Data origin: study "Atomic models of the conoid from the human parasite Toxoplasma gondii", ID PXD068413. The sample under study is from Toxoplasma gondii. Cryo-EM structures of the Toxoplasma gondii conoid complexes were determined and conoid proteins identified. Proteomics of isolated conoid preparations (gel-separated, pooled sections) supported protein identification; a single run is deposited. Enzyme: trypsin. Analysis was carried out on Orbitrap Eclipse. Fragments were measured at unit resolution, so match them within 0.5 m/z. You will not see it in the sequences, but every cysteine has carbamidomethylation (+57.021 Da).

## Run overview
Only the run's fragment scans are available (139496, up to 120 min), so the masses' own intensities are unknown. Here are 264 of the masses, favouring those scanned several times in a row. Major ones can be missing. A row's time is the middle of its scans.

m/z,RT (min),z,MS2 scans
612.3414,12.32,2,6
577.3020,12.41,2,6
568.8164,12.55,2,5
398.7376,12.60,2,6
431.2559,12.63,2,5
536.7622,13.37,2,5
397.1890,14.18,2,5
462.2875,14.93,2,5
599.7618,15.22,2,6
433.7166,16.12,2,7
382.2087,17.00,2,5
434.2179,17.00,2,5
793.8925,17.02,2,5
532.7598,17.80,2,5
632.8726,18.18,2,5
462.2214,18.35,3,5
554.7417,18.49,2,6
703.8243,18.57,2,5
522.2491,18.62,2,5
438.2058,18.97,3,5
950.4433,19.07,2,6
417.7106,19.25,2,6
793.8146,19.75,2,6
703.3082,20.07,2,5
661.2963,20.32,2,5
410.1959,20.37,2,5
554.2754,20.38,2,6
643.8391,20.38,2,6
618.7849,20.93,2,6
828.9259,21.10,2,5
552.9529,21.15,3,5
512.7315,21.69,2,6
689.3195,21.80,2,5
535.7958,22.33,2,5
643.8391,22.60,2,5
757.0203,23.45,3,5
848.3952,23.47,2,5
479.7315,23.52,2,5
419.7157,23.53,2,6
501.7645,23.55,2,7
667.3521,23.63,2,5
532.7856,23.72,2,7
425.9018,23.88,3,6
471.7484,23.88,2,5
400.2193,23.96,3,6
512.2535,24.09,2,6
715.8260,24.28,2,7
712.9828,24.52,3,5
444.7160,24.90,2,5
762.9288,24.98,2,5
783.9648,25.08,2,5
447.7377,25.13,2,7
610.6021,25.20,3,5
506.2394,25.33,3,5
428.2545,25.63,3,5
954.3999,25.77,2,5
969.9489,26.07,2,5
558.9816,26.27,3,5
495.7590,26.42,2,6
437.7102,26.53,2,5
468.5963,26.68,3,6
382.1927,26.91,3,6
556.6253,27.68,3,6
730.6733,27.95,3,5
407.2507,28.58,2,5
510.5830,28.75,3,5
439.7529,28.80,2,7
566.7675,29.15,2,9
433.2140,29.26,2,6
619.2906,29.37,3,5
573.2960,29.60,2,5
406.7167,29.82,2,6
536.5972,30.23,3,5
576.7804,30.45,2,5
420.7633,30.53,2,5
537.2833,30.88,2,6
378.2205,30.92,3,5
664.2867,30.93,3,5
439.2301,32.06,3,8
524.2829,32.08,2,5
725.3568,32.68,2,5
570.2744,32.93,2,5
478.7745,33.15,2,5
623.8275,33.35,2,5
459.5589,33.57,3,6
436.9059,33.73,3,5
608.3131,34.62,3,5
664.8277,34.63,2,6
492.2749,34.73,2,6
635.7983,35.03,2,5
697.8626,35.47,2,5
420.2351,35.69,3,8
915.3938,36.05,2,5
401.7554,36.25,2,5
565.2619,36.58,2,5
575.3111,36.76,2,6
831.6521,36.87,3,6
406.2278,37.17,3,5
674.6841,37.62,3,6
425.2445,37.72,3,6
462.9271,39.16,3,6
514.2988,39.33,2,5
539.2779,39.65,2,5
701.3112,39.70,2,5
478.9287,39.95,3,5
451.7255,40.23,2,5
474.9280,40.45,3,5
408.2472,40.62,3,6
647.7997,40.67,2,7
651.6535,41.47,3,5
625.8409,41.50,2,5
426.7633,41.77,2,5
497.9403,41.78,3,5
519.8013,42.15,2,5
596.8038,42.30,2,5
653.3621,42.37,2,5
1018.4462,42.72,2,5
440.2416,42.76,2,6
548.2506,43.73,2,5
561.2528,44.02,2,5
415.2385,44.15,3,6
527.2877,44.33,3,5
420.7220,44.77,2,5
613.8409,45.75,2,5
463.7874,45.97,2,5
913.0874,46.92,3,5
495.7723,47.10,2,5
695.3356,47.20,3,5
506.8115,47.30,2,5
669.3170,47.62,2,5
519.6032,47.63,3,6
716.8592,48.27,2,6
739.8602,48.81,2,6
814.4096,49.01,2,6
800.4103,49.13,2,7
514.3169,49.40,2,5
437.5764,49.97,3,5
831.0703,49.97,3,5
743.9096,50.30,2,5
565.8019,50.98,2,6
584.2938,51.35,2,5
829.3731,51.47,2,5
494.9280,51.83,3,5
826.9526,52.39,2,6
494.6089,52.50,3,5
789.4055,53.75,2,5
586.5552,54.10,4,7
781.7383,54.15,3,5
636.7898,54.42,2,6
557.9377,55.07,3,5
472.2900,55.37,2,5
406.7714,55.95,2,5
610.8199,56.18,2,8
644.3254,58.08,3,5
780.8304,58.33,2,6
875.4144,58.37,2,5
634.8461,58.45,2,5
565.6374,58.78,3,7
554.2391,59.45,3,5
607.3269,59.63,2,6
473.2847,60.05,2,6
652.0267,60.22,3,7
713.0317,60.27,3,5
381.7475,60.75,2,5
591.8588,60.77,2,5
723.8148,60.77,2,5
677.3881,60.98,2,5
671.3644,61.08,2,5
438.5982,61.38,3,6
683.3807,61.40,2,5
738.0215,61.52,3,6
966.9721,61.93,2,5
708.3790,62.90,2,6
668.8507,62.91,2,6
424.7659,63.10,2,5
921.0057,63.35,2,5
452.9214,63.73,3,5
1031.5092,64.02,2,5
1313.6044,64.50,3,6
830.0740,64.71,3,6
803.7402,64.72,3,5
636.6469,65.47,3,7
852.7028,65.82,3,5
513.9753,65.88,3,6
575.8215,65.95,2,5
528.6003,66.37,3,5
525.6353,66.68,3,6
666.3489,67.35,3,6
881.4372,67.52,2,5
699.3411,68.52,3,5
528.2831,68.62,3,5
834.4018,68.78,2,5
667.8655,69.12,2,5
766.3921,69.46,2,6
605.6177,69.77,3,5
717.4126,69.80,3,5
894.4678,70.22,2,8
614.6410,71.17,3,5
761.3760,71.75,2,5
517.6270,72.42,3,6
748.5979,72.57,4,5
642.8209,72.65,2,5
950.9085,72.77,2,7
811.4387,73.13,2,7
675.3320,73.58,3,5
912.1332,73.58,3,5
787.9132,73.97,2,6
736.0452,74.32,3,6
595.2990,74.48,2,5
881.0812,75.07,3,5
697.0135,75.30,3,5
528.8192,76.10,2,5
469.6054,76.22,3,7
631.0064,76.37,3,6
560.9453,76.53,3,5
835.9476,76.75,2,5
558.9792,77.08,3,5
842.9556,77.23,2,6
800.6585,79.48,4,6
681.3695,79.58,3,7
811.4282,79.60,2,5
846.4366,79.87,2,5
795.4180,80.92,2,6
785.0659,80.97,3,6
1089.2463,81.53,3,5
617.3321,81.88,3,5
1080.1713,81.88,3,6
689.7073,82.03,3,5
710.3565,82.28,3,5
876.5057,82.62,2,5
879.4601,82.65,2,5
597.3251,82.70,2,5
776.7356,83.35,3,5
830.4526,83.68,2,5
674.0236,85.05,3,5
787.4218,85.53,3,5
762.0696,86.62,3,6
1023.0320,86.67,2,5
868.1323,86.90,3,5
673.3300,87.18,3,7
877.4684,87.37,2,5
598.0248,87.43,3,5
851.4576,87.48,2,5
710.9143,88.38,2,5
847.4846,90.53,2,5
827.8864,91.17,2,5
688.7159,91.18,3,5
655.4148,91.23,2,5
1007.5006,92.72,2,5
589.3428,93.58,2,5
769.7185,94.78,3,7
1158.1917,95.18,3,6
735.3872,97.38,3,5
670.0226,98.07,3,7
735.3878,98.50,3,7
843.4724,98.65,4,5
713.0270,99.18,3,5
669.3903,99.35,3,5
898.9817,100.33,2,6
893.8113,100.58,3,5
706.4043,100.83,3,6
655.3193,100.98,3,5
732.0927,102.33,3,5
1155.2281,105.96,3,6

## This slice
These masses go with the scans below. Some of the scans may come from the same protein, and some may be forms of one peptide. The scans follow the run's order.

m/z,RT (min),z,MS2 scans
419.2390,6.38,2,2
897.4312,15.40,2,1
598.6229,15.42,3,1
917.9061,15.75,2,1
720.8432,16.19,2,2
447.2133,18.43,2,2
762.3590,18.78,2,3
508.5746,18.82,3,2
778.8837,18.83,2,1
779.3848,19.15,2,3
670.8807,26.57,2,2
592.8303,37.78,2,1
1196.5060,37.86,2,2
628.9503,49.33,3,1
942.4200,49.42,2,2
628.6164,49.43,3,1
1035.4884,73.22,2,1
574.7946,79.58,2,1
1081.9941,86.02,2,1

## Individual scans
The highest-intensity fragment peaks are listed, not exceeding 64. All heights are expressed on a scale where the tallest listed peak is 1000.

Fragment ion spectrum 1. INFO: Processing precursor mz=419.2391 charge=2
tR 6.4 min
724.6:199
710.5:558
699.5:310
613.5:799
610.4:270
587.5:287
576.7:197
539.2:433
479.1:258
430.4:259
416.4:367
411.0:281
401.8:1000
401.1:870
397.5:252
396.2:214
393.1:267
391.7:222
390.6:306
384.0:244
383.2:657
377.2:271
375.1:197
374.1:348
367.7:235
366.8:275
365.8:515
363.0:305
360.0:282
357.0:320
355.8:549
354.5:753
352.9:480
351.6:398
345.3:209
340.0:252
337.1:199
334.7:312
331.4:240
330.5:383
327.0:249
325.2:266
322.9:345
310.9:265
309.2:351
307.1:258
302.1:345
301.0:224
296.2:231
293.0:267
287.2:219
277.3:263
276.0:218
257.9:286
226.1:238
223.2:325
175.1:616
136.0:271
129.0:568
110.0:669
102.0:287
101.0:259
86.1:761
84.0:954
Candidate: unassigned

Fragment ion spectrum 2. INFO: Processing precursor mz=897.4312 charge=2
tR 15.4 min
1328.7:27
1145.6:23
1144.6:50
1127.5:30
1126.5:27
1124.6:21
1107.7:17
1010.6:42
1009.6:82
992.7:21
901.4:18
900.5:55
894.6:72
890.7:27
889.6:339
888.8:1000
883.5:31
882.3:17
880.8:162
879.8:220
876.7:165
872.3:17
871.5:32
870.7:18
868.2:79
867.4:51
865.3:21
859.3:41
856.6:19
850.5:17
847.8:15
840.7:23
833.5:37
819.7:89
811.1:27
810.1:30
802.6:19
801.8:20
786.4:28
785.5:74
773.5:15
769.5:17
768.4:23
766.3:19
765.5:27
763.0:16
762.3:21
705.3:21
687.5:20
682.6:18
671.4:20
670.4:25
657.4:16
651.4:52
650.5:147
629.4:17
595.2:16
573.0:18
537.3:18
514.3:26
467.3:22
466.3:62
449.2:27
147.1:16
Candidate: NRGGERDDEDLAPPPR
Est. probability: 0.99
From: Micronemal protein 8 (MIC8, Q9BIM7)
Interpreted peaks: {"888.8": "p-H2O++", "876.7": "y8-H2O+", "650.5": "y6+", "1009.6": "y9+", "785.5": "b7+", "894.6": "y8+", "466.3": "y4+", "900.5": "b8+", "651.4": "y6+ isotope", "1144.6": "b10+", "1010.6": "y9+ isotope", "883.5": "b8-NH3+", "1127.5": "b10-NH3+", "786.4": "b7+ isotope", "449.2": "y4-NH3+", "765.5": "y7+", "1126.5": "b10-H2O+", "1328.7": "b12+", "514.3": "b5+", "670.4": "b6+", "840.7": "y15++", "1145.6": "b10+ isotope", "768.4": "b7-NH3+", "467.3": "y4+ isotope", "992.7": "y9-NH3+", "1124.6": "y10+", "901.4": "b8+ isotope"}

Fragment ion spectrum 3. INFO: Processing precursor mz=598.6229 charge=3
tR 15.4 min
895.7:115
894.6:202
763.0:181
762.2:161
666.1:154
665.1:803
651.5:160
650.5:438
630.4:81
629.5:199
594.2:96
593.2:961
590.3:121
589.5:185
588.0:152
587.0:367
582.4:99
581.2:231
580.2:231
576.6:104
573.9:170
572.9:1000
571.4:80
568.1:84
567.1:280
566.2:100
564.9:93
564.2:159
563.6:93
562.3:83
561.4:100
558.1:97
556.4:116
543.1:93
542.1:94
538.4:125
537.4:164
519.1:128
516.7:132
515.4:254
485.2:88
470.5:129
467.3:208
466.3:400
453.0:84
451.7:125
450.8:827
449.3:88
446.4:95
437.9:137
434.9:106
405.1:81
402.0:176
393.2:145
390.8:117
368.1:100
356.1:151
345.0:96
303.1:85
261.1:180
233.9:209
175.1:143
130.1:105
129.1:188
The same neutral mass as scan 2, at another charge and at about the same time. Shared peaks include that scan's y4+, y6+ and y8+.
Candidate: NRGGERDDEDLAPPPR
Est. probability: 0.99
From: Micronemal protein 8 (MIC8, Q9BIM7)
Interpreted peaks: {"572.9": "b10++", "450.8": "b8++", "665.1": "b12++", "650.5": "y6+", "466.3": "y4+", "515.4": "b9++", "233.9": "y4++", "894.6": "y8+", "629.5": "b11++", "537.4": "y5+", "651.5": "y6+ isotope", "393.2": "b7++", "175.1": "y1+", "895.7": "y8+ isotope", "449.3": "y4-NH3+"}

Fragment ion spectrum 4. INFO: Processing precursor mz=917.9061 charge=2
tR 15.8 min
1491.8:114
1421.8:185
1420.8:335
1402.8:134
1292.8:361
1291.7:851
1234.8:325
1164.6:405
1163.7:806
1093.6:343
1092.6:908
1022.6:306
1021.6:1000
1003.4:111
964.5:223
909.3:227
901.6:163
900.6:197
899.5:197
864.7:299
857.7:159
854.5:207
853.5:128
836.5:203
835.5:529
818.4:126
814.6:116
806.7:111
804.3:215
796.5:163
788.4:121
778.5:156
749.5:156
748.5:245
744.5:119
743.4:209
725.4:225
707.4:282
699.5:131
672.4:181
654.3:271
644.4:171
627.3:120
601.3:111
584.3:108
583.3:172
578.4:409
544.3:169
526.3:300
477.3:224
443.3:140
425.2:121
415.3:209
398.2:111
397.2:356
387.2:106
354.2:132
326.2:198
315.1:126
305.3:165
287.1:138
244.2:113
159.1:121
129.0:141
Candidate: TGAGGAEGAAAGEGAETGDASK
Est. probability: 0.99
From: Nascent polypeptide-associated complex subunit beta (TGME49_257090, S8GBN3)
Interpreted peaks: {"1021.6": "y11+", "1092.6": "y12+", "1291.7": "y15+", "1163.7": "y13+", "835.5": "y9+", "578.4": "y6+", "1164.6": "y13+ isotope", "1292.8": "y15+ isotope", "1093.6": "y12+ isotope", "1420.8": "y16+", "1234.8": "y14+", "1022.6": "y11+ isotope", "526.3": "b7-H2O+", "707.4": "y7+", "654.3": "b9-H2O+", "909.3": "p-H2O++", "725.4": "b10-H2O+", "477.3": "y5+", "964.5": "y10+", "415.3": "b6+", "743.4": "b10+", "836.5": "y9+ isotope", "326.2": "b5-H2O+", "1421.8": "y16+ isotope", "672.4": "b9+", "644.4": "a9+", "544.3": "b7+", "305.3": "y3+", "796.5": "b11-H2O+", "778.5": "y8+", "853.5": "b12-H2O+", "818.4": "y9-NH3+", "159.1": "b2+", "744.5": "b10+ isotope", "814.6": "b11+", "1491.8": "y17+", "601.3": "b8+", "387.2": "a6+"}

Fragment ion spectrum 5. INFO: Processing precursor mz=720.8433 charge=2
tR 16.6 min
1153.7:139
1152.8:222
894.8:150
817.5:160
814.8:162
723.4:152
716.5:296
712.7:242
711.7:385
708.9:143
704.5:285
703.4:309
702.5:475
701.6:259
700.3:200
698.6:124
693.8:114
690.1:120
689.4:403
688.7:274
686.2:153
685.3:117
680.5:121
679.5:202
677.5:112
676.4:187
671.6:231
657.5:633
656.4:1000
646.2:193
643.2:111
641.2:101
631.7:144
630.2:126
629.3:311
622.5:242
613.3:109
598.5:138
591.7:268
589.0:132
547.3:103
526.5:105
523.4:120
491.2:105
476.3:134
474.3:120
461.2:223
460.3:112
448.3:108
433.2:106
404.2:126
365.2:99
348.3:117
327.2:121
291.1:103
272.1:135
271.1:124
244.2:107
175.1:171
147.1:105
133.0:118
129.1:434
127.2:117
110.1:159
Candidate: CKDGYTPQSIGSK
Est. probability: 0.99
From: Micronemal protein 8 (MIC8, Q9BIM7)
Interpreted peaks: {"129.1": "y1-H2O+", "711.7": "p-H2O++", "716.5": "y7+", "461.2": "b4+", "1152.8": "y11+", "817.5": "y8+", "1153.7": "y11+ isotope", "272.1": "b2-NH3+", "404.2": "b3+ or y4+", "271.1": "b2-H2O+", "474.3": "y5-NH3+", "133.0": "a1+", "433.2": "a4+", "491.2": "y5+", "147.1": "y1+", "291.1": "y3+", "641.2": "y12++"}

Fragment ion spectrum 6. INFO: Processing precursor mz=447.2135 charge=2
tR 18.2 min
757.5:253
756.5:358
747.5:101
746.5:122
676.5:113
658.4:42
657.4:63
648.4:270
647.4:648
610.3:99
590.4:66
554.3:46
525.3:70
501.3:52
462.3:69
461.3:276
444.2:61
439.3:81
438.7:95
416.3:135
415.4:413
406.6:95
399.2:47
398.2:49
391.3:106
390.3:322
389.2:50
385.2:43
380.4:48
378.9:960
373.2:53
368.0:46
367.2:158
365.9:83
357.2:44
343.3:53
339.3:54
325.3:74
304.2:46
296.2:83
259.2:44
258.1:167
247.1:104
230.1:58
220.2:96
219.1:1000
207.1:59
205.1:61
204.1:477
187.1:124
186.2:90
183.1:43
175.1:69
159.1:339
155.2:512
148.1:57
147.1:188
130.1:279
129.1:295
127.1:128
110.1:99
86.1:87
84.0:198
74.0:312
Candidate: M[Oxidation]VGEAWGK
Est. probability: 0.99
From: HMG (High mobility group) box domain-containing protein (TGME49_263720, S8F8C3)
Interpreted peaks: {"219.1": "a2+", "647.4": "y6+", "204.1": "y2+", "159.1": "W immonium", "390.3": "y3+", "129.1": "y1-H2O+", "461.3": "y4+", "648.4": "y6+ isotope", "147.1": "y1+", "746.5": "y7+", "391.3": "y3+ isotope", "247.1": "b2+", "186.2": "y2-H2O+", "462.3": "y4+ isotope", "590.4": "y5+", "444.2": "y4-NH3+", "230.1": "b2-NH3+", "373.2": "y3-NH3+", "304.2": "b3+"}

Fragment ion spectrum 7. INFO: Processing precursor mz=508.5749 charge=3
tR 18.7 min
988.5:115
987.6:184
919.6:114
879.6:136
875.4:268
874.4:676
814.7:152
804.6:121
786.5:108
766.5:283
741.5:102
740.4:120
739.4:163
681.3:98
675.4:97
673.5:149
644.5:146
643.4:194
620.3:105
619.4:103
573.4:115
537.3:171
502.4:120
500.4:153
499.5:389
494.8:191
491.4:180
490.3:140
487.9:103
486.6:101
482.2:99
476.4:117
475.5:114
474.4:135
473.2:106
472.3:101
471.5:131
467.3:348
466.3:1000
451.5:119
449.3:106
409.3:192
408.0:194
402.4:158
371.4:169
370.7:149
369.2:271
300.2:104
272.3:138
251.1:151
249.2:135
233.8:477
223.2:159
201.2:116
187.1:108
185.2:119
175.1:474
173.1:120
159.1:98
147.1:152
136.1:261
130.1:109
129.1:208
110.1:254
Relative to scan 3, this peptide measures about 270.14 Da lighter. The peaks in common include scan 3's y1+, y4+, y4++ and y5+.
Candidate: GGERDDEDLAPPPR
Est. probability: 0.90
From: Micronemal protein 8 (MIC8, Q9BIM7)
Interpreted peaks: {"466.3": "y4+", "874.4": "b8+", "233.8": "y4++", "175.1": "y1+", "467.3": "y4+ isotope", "369.2": "y3+", "875.4": "b8+ isotope", "537.3": "y5+", "371.4": "b7-H2O++", "272.3": "y2+", "185.2": "y3++", "449.3": "y4-NH3+", "675.4": "b13++"}

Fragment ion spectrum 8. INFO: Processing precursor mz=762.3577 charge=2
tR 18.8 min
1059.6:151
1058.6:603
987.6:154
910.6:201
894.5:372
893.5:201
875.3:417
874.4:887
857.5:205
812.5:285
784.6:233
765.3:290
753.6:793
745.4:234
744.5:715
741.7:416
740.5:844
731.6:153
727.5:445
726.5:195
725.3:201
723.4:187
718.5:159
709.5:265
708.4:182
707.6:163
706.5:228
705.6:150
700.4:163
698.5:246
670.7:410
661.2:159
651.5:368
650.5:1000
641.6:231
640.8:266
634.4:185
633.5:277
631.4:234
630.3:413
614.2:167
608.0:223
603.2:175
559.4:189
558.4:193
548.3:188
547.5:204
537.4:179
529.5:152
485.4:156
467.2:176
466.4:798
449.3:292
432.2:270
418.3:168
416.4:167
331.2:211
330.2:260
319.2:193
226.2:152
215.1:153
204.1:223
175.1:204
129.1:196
Same neutral mass as scan 7, at another charge and at about the same time. Recurring here: that scan's b8+, y1+, y4+ and y5+.
Candidate: GGERDDEDLAPPPR
Est. probability: 0.99
From: Micronemal protein 8 (MIC8, Q9BIM7)
Interpreted peaks: {"650.5": "y6+", "874.4": "b8+", "466.4": "y4+", "753.6": "p-H2O++", "1058.6": "b10+", "875.3": "b8+ isotope", "630.3": "b6+", "894.5": "y8+", "651.5": "y6+ isotope", "449.3": "y4-NH3+", "175.1": "y1+", "537.4": "y5+", "467.2": "y4+ isotope", "987.6": "b9+", "226.2": "b3-H2O+", "1059.6": "b10+ isotope", "705.6": "y12++"}

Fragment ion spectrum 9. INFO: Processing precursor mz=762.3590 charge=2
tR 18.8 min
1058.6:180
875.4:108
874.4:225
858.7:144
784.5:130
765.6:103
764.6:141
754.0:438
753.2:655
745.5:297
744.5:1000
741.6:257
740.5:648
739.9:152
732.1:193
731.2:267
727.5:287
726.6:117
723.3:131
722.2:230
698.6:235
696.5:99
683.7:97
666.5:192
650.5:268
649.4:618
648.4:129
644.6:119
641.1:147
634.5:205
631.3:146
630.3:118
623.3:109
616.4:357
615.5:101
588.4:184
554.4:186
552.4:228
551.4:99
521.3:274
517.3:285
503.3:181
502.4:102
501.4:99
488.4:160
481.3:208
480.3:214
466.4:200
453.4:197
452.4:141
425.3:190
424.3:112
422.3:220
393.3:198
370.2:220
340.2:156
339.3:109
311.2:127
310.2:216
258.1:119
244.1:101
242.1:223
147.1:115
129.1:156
Same precursor as scan 8 and at about the same time. Shared peaks include scan 8's b6+, b8+, b10+ and y4+.
Candidate: GGERDDEDLAPPPR
Est. probability: 0.90
From: Micronemal protein 8 (MIC8, Q9BIM7)
Interpreted peaks: {"753.2": "p-H2O++", "874.4": "b8+", "466.4": "y4+", "1058.6": "b10+", "641.1": "y11++", "630.3": "b6+", "875.4": "b8+ isotope", "244.1": "b3+"}

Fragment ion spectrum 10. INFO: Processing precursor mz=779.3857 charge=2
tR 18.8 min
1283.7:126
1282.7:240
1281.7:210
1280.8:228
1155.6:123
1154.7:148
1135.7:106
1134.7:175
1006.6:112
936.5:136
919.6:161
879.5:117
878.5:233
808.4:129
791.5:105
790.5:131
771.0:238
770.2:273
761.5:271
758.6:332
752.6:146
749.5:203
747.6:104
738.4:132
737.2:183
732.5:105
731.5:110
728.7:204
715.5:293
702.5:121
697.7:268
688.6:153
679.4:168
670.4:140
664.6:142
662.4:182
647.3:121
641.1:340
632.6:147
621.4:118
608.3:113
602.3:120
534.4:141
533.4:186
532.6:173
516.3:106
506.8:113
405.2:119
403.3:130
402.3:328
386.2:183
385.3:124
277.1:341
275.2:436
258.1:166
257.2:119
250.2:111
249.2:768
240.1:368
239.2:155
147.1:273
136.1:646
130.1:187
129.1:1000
Candidate: YLSEKQEFEQKQ at M+1
Est. probability: 0.99
From: HMG (High mobility group) box domain-containing protein (TGME49_263720, S8F8C3)
Interpreted peaks: {"129.1": "y1-H2O+", "249.2": "a2+", "275.2": "y2+", "277.1": "b2+", "641.1": "y10++", "147.1": "y1+", "770.2": "p-H2O++", "697.7": "y11++", "1282.7": "b10+", "878.5": "b7+", "1280.8": "y10+", "1281.7": "y10+ isotope", "749.5": "b6+", "386.2": "y3-NH3+", "662.4": "y5-NH3+", "679.4": "y5+", "258.1": "y2-NH3+", "919.6": "y7-NH3+", "1154.7": "b9+", "936.5": "y7+", "790.5": "y6-H2O+", "808.4": "y6+", "1283.7": "b10+ isotope", "385.3": "y3-H2O+", "1155.6": "b9+ isotope", "257.2": "y2-H2O+", "621.4": "b5+", "879.5": "b7+ isotope", "731.5": "b6-H2O+"}

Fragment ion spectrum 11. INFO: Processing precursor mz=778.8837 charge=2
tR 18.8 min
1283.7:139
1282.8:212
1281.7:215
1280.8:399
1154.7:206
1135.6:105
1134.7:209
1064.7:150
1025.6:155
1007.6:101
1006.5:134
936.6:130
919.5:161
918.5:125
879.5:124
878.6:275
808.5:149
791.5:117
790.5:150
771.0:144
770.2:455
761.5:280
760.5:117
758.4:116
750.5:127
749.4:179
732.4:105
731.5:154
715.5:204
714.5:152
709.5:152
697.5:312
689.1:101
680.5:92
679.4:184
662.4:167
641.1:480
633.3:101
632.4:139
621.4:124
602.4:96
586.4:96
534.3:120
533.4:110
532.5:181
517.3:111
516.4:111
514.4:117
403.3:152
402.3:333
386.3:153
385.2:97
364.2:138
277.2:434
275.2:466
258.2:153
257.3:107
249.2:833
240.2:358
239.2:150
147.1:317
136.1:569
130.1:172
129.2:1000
Candidate: YLSEKQEFEQKQ
Est. probability: 0.99
From: HMG (High mobility group) box domain-containing protein (TGME49_263720, S8F8C3)
Interpreted peaks: {"129.2": "y1-H2O+", "249.2": "a2+", "641.1": "y10++", "275.2": "y2+", "770.2": "p-H2O++", "277.2": "b2+", "1280.8": "y10+", "147.1": "y1+", "697.5": "y11++", "878.6": "b7+", "1281.7": "y10+ isotope", "1154.7": "b9+", "679.4": "y5+", "532.5": "y4+", "749.4": "b6+", "662.4": "y5-NH3+", "919.5": "y7-NH3+", "1025.6": "b8+", "731.5": "b6-H2O+", "386.3": "y3-NH3+", "258.2": "y2-NH3+", "1064.7": "y8+", "790.5": "y6-H2O+", "808.5": "y6+", "364.2": "b3+", "936.6": "y7+", "918.5": "y7-H2O+", "621.4": "b5+", "879.5": "b7+ isotope", "514.4": "y4-H2O+", "257.3": "y2-H2O+", "385.2": "y3-H2O+", "680.5": "y5+ isotope"}

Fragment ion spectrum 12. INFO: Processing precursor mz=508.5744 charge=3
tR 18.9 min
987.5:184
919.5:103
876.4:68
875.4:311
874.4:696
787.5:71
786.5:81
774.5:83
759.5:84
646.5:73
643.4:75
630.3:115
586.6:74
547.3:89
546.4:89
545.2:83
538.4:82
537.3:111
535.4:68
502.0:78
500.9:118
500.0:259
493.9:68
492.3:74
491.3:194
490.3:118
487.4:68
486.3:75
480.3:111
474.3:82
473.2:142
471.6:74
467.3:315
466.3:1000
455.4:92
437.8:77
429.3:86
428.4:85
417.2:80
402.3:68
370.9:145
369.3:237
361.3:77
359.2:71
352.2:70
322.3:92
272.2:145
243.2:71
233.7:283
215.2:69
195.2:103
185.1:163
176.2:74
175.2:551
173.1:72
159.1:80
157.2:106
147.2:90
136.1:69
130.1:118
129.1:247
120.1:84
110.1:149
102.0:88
Same neutral mass as scan 8, at another charge and at about the same time. The peaks in common include that scan's b6+, b8+, b9+, y1+, y4+ and y5+.
Candidate: GGERDDEDLAPPPR
Est. probability: 0.99
From: Micronemal protein 8 (MIC8, Q9BIM7)
Interpreted peaks: {"466.3": "y4+", "874.4": "b8+", "175.2": "y1+", "467.3": "y4+ isotope", "875.4": "b8+ isotope", "233.7": "y4++", "369.3": "y3+", "987.5": "b9+", "185.1": "y3++", "272.2": "y2+", "630.3": "b6+", "537.3": "y5+", "157.2": "y1-H2O+", "759.5": "b7+", "437.8": "b8++", "352.2": "y3-NH3+"}

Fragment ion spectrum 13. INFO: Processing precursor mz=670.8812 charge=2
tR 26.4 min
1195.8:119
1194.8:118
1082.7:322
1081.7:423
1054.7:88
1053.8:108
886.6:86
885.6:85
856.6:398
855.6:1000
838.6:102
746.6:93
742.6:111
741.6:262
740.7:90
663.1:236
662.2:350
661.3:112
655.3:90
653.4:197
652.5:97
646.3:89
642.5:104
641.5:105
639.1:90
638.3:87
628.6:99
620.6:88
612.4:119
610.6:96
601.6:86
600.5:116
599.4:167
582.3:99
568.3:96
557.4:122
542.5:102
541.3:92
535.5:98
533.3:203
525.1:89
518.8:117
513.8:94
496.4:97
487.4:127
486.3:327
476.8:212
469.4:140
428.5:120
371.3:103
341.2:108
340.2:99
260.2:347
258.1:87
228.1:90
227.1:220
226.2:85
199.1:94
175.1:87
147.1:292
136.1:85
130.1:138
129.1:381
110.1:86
Candidate: RTEIVAANPELK
Est. probability: 0.99
From: HMG (High mobility group) box domain-containing protein (TGME49_263720, S8F8C3)
Interpreted peaks: {"855.6": "b8+", "1081.7": "b10+", "856.6": "b8+ isotope", "129.1": "a1+", "662.2": "p-H2O++", "260.2": "y2+", "486.3": "y4+", "1082.7": "b10+ isotope", "147.1": "y1+", "741.6": "b7+", "653.4": "b6-NH3+ or y6-H2O+", "599.4": "b5+", "487.4": "y4+ isotope", "1194.8": "b11+", "371.3": "y3-H2O+ or b7++", "838.6": "b8-NH3+", "542.5": "y10++", "582.3": "b5-NH3+ or y5-H2O+", "652.5": "b6-H2O+", "258.1": "b2+"}

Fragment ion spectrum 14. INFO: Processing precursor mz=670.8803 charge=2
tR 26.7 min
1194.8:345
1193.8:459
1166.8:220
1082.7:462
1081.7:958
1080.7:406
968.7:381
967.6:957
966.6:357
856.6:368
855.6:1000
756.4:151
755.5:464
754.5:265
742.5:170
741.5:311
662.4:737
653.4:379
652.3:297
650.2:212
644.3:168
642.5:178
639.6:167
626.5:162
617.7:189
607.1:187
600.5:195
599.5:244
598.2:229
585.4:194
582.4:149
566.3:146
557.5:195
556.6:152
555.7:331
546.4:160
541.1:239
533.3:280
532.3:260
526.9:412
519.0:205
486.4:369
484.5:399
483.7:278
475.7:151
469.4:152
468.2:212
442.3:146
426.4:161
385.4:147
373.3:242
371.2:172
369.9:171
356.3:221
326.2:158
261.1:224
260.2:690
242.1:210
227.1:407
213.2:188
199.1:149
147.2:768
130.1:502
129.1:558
The same precursor as scan 13 and at about the same time. The peaks in common include that scan's b5+, b7+, b8+, b10+, y1+, y2+ and y4+.
Candidate: RTEIVAANPELK
Est. probability: 0.90
From: HMG (High mobility group) box domain-containing protein (TGME49_263720, S8F8C3)
Interpreted peaks: {"855.6": "b8+", "1081.7": "b10+", "147.2": "y1+", "260.2": "y2+", "129.1": "a1+ or y1-H2O+", "1082.7": "b10+ isotope", "486.4": "y4+", "856.6": "b8+ isotope", "741.5": "b7+", "599.5": "b5+", "642.5": "a6+", "742.5": "y7+", "582.4": "b5-NH3+ or y5-H2O+"}

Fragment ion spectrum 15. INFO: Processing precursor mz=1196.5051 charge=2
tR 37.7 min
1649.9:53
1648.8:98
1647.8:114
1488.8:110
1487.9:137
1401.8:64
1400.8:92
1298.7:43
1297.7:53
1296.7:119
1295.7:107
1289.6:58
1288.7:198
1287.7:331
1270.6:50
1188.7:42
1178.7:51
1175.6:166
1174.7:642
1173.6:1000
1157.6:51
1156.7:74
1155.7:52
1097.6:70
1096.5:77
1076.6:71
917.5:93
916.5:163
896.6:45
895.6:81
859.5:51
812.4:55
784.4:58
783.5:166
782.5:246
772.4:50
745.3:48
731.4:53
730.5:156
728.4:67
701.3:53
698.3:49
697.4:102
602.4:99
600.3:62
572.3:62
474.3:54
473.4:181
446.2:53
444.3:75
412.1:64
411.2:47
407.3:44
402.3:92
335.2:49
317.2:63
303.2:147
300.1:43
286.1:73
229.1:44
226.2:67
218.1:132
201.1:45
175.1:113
Candidate: GCVEGNQCSLNPCGEQEAVQR
Est. probability: 0.99
From: Micronemal protein 8 (MIC8, Q9BIM7)
Interpreted peaks: {"1173.6": "y10+", "1174.7": "y10+ isotope", "1287.7": "y11+", "1288.7": "y11+ isotope", "473.4": "y4+", "916.5": "y8+", "730.5": "y6+", "303.2": "y2+", "1487.9": "y13+", "218.1": "b2+", "1647.8": "y14+", "175.1": "y1+", "1488.8": "y13+ isotope", "602.4": "y5+", "1648.8": "y14+ isotope", "917.5": "y8+ isotope", "1400.8": "y12+", "402.3": "y3+", "1156.7": "y10-NH3+", "286.1": "y2-NH3+", "1076.6": "y9+", "728.4": "b7-NH3+", "1401.8": "y12+ isotope", "317.2": "b3+", "600.3": "b6-NH3+", "474.3": "y4+ isotope", "731.4": "y6+ isotope", "446.2": "b4+", "1155.7": "y10-H2O+", "1157.6": "y10-NH3+ isotope", "859.5": "y7+", "1270.6": "y11-NH3+", "745.3": "b7+"}

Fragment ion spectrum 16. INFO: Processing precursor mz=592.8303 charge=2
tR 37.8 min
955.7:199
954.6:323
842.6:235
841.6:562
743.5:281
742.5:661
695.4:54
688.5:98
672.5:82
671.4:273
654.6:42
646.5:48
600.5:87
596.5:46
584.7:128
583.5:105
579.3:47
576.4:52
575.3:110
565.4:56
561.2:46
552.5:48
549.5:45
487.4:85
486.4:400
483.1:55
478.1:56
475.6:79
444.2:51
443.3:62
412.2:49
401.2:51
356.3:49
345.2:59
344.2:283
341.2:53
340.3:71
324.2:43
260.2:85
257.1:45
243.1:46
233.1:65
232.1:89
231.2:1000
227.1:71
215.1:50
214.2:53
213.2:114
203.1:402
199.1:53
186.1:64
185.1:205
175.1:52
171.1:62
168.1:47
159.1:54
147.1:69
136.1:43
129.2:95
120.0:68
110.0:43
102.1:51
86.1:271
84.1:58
Against scan 14, the neutral mass is about 156.10 Da lighter. Recurring here: that scan's y1+, y2+, y4+ and y7+. Moved by the same mass: that scan's b5+ to 443.3 (b4+ here).
Candidate: TEIVAANPELK
Est. probability: 0.99
From: HMG (High mobility group) box domain-containing protein (TGME49_263720, S8F8C3)
Interpreted peaks: {"231.2": "b2+", "742.5": "y7+", "841.6": "y8+", "203.1": "a2+", "486.4": "y4+", "954.6": "y9+", "344.2": "b3+", "743.5": "y7+ isotope", "671.4": "y6+", "86.1": "L/I immonium", "842.6": "y8+ isotope", "955.7": "y9+ isotope", "584.7": "p-NH3++", "213.2": "b2-H2O+", "129.2": "y1-H2O+", "600.5": "y5+", "487.4": "y4+ isotope", "260.2": "y2+", "672.5": "y6+ isotope", "147.1": "y1+", "443.3": "b4+"}

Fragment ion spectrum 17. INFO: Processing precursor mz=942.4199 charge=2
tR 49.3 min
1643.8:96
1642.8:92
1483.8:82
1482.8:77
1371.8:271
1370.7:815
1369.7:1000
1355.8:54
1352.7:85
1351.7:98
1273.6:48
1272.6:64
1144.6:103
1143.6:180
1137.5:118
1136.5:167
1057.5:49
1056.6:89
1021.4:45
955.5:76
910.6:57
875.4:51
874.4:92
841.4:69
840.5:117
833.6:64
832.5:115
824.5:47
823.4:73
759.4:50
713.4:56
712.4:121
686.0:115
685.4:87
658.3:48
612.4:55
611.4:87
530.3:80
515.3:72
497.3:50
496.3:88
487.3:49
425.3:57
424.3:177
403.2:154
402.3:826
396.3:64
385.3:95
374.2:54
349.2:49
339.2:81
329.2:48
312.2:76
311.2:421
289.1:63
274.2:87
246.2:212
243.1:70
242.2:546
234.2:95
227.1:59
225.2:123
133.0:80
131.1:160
Candidate: LQCLPESTDQTDFDSK
Est. probability: 0.99
From: Micronemal protein 8 (MIC8, Q9BIM7)
Interpreted peaks: {"1369.7": "y12+", "402.3": "b3+", "1370.7": "y12+ isotope", "242.2": "b2+", "1143.6": "y10+", "403.2": "b3+ isotope", "225.2": "b2-NH3+", "712.4": "y6+", "840.5": "y7+", "1144.6": "y10+ isotope", "1351.7": "y12-H2O+", "1643.8": "y14+ isotope", "234.2": "y2+", "385.3": "b3-NH3+", "1642.8": "y14+", "1056.6": "y9+", "496.3": "y4+", "685.4": "y12++", "611.4": "y5+", "1352.7": "y12-H2O+ isotope", "1483.8": "y13+ isotope", "1482.8": "y13+", "955.5": "y8+", "823.4": "y7-NH3+", "515.3": "b4+", "841.4": "y7+ isotope", "1272.6": "y11+", "612.4": "b5+", "374.2": "a3+", "487.3": "a4+", "349.2": "y3+", "1057.5": "y9+ isotope", "1273.6": "b11+", "824.5": "y7-NH3+ isotope"}

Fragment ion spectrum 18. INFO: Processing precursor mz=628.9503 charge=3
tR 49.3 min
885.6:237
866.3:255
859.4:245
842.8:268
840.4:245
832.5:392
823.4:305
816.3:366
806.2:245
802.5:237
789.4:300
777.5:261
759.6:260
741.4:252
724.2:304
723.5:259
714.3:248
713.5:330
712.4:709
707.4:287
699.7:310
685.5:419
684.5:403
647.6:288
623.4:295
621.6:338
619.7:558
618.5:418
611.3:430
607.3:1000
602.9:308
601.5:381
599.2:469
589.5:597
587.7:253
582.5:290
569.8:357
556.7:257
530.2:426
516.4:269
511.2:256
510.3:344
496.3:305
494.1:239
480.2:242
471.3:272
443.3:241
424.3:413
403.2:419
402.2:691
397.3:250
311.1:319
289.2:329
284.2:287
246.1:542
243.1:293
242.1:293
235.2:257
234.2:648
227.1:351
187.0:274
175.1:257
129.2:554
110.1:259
Candidate: LQCLPESTDQTDFDSK at M+1
Est. probability: 0.99
From: Micronemal protein 8 (MIC8, Q9BIM7)
Interpreted peaks: {"712.4": "y6+", "402.2": "b3+", "234.2": "y2+", "129.2": "y1-H2O+", "611.3": "y5+", "685.5": "y12++", "713.5": "y6+ isotope", "496.3": "y4+", "242.1": "b2+", "759.6": "b13-H2O++", "175.1": "y3++", "741.4": "b6+", "840.4": "y7+"}

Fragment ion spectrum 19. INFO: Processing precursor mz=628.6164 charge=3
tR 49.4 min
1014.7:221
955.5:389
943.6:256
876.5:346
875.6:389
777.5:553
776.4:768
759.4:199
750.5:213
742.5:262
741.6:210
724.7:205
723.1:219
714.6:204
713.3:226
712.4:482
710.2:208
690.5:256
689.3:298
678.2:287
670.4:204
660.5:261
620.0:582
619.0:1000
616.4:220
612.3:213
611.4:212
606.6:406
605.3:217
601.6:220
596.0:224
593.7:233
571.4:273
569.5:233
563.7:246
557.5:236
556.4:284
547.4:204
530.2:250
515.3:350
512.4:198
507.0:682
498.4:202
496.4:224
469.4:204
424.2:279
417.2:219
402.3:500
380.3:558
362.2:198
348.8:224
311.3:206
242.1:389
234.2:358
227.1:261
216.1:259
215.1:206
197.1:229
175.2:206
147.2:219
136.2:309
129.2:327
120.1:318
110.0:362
The same neutral mass as scan 17, at another charge and at about the same time. The peaks in common include scan 17's b3+, b4+, b5+, y2+, y4+, y5+, y6+ and y8+.
Candidate: LQCLPESTDQTDFDSK
Est. probability: 0.99
From: Micronemal protein 8 (MIC8, Q9BIM7)
Interpreted peaks: {"402.3": "b3+", "712.4": "y6+", "242.1": "b2+", "955.5": "y8+", "234.2": "y2+", "515.3": "b4+", "129.2": "y1-H2O+", "120.1": "F immonium", "713.3": "y6+ isotope", "496.4": "y4+", "147.2": "y1+", "612.3": "b5+", "611.4": "y5+", "175.2": "y3++", "469.4": "y8-H2O++", "759.4": "b13-H2O++"}

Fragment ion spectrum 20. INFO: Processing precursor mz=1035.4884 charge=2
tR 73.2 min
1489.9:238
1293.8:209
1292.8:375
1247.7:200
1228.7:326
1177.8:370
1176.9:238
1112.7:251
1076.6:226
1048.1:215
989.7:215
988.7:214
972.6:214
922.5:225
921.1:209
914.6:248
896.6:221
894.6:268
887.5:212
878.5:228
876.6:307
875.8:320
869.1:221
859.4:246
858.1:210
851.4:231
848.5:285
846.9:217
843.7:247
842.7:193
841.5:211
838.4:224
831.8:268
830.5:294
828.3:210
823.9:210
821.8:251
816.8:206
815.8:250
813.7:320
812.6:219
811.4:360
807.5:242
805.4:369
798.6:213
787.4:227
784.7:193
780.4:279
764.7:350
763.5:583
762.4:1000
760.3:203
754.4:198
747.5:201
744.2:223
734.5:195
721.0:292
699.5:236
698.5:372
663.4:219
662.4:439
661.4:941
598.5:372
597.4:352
Candidate: GAGAGGM[Oxidation]NFDTSLITPEM[Oxidation]LR
Est. probability: 0.90
From: Nascent polypeptide-associated complex subunit beta (TGME49_257090, S8GBN3)
Interpreted peaks: {"762.4": "y6+", "661.4": "y5+", "763.5": "y6+ isotope", "662.4": "y5+ isotope", "875.8": "y7+", "894.6": "b10+", "1176.9": "y10+", "988.7": "y8+"}

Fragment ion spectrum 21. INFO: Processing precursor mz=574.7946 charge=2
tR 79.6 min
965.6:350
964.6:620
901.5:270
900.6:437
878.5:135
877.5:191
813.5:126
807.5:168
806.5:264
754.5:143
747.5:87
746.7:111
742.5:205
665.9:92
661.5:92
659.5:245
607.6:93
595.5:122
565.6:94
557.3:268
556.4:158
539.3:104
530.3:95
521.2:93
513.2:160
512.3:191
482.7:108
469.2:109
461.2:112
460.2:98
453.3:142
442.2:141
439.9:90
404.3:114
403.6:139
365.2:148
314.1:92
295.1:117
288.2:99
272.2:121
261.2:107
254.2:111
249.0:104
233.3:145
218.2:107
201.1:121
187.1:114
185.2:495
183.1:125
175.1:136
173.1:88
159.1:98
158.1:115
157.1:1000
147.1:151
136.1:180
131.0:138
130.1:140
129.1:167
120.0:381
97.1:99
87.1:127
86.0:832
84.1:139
Candidate: ALSAFM[Oxidation]FFAK
Est. probability: 0.99
From: HMG (High mobility group) box domain-containing protein (TGME49_263720, S8F8C3)
Interpreted peaks: {"157.1": "a2+", "86.0": "L/I immonium", "964.6": "y8+", "185.2": "b2+", "120.0": "F immonium", "965.6": "y8+ isotope", "806.5": "y6+", "659.5": "y5+", "877.5": "y7+", "512.3": "y4+", "807.5": "y6+ isotope", "129.1": "y1-H2O+", "147.1": "y1+", "365.2": "y3+", "878.5": "y7+ isotope", "272.2": "b3+", "254.2": "b3-H2O+", "218.2": "y2+", "539.3": "y9++"}

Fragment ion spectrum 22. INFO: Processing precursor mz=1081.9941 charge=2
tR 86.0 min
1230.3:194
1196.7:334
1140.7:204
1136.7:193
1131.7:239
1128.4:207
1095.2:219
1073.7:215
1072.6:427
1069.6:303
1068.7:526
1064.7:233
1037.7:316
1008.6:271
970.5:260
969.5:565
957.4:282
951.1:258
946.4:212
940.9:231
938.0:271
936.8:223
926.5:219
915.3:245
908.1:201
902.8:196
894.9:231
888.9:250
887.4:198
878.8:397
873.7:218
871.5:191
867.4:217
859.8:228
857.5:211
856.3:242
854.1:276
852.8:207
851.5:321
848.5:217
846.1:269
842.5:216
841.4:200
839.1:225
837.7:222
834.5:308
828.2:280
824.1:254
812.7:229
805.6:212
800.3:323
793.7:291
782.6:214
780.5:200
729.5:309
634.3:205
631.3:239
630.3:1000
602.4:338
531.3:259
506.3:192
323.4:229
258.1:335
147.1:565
Candidate: KGDDDVPELVQNFEDVSEQ
Est. probability: 0.99
From: Nascent polypeptide-associated complex subunit beta (TGME49_257090, S8GBN3)
Interpreted peaks: {"630.3": "b6+", "969.5": "b9+", "147.1": "y1+", "1068.7": "b10+", "1072.6": "p-H2O++", "602.4": "a6+", "1196.7": "b11+", "851.5": "b15++", "729.5": "b13++", "1069.6": "b10+ isotope", "970.5": "b9+ isotope", "531.3": "b5+", "856.3": "b8+", "631.3": "b6+ isotope"}

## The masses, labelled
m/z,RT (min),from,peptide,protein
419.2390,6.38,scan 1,unlabelled,-
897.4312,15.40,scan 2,NRGGERDDEDLAPPPR,MIC8
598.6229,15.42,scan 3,NRGGERDDEDLAPPPR,MIC8
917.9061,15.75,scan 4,TGAGGAEGAAAGEGAETGDASK,Nascent polypeptide-associated complex subunit beta (S8GBN3)
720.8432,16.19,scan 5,CKDGYTPQSIGSK,MIC8
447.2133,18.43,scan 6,M[Oxidation]VGEAWGK,HMG (High mobility group) box domain-containing protein (S8F8C3)
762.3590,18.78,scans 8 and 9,GGERDDEDLAPPPR,MIC8
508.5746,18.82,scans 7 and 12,GGERDDEDLAPPPR,MIC8
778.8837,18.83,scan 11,YLSEKQEFEQKQ,HMG (High mobility group) box domain-containing protein (S8F8C3)
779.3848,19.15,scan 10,YLSEKQEFEQKQ at M+1,HMG (High mobility group) box domain-containing protein (S8F8C3)
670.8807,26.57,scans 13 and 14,RTEIVAANPELK,HMG (High mobility group) box domain-containing protein (S8F8C3)
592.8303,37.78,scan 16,TEIVAANPELK,HMG (High mobility group) box domain-containing protein (S8F8C3)
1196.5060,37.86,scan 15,GCVEGNQCSLNPCGEQEAVQR,MIC8
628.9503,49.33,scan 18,LQCLPESTDQTDFDSK at M+1,MIC8
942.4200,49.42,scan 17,LQCLPESTDQTDFDSK,MIC8
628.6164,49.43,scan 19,LQCLPESTDQTDFDSK,MIC8
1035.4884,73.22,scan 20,GAGAGGM[Oxidation]NFDTSLITPEM[Oxidation]LR,Nascent polypeptide-associated complex subunit beta (S8GBN3)
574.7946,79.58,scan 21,ALSAFM[Oxidation]FFAK,HMG (High mobility group) box domain-containing protein (S8F8C3)
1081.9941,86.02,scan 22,KGDDDVPELVQNFEDVSEQ,Nascent polypeptide-associated complex subunit beta (S8GBN3)

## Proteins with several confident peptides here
- Scans 2, 3, 5, 7, 8, 9, 12, 15, 17, 18 and 19: 5 peptides of Micronemal protein 8 (MIC8, Q9BIM7). These scans cover residues 484-504, 563-591 and 629-644 of its 684 residues.
- Scans 4, 20 and 22: 3 peptides of Nascent polypeptide-associated complex subunit beta (TGME49_257090, S8GBN3). These scans cover residues 289-308 and 319-359 of its 359 residues.
- Scans 6, 10, 11, 13, 14, 16 and 21: 5 peptides of HMG (High mobility group) box domain-containing protein (TGME49_263720, S8F8C3). These scans cover residues 75-84, 87-98, 107-114 and 134-145 of its 145 residues.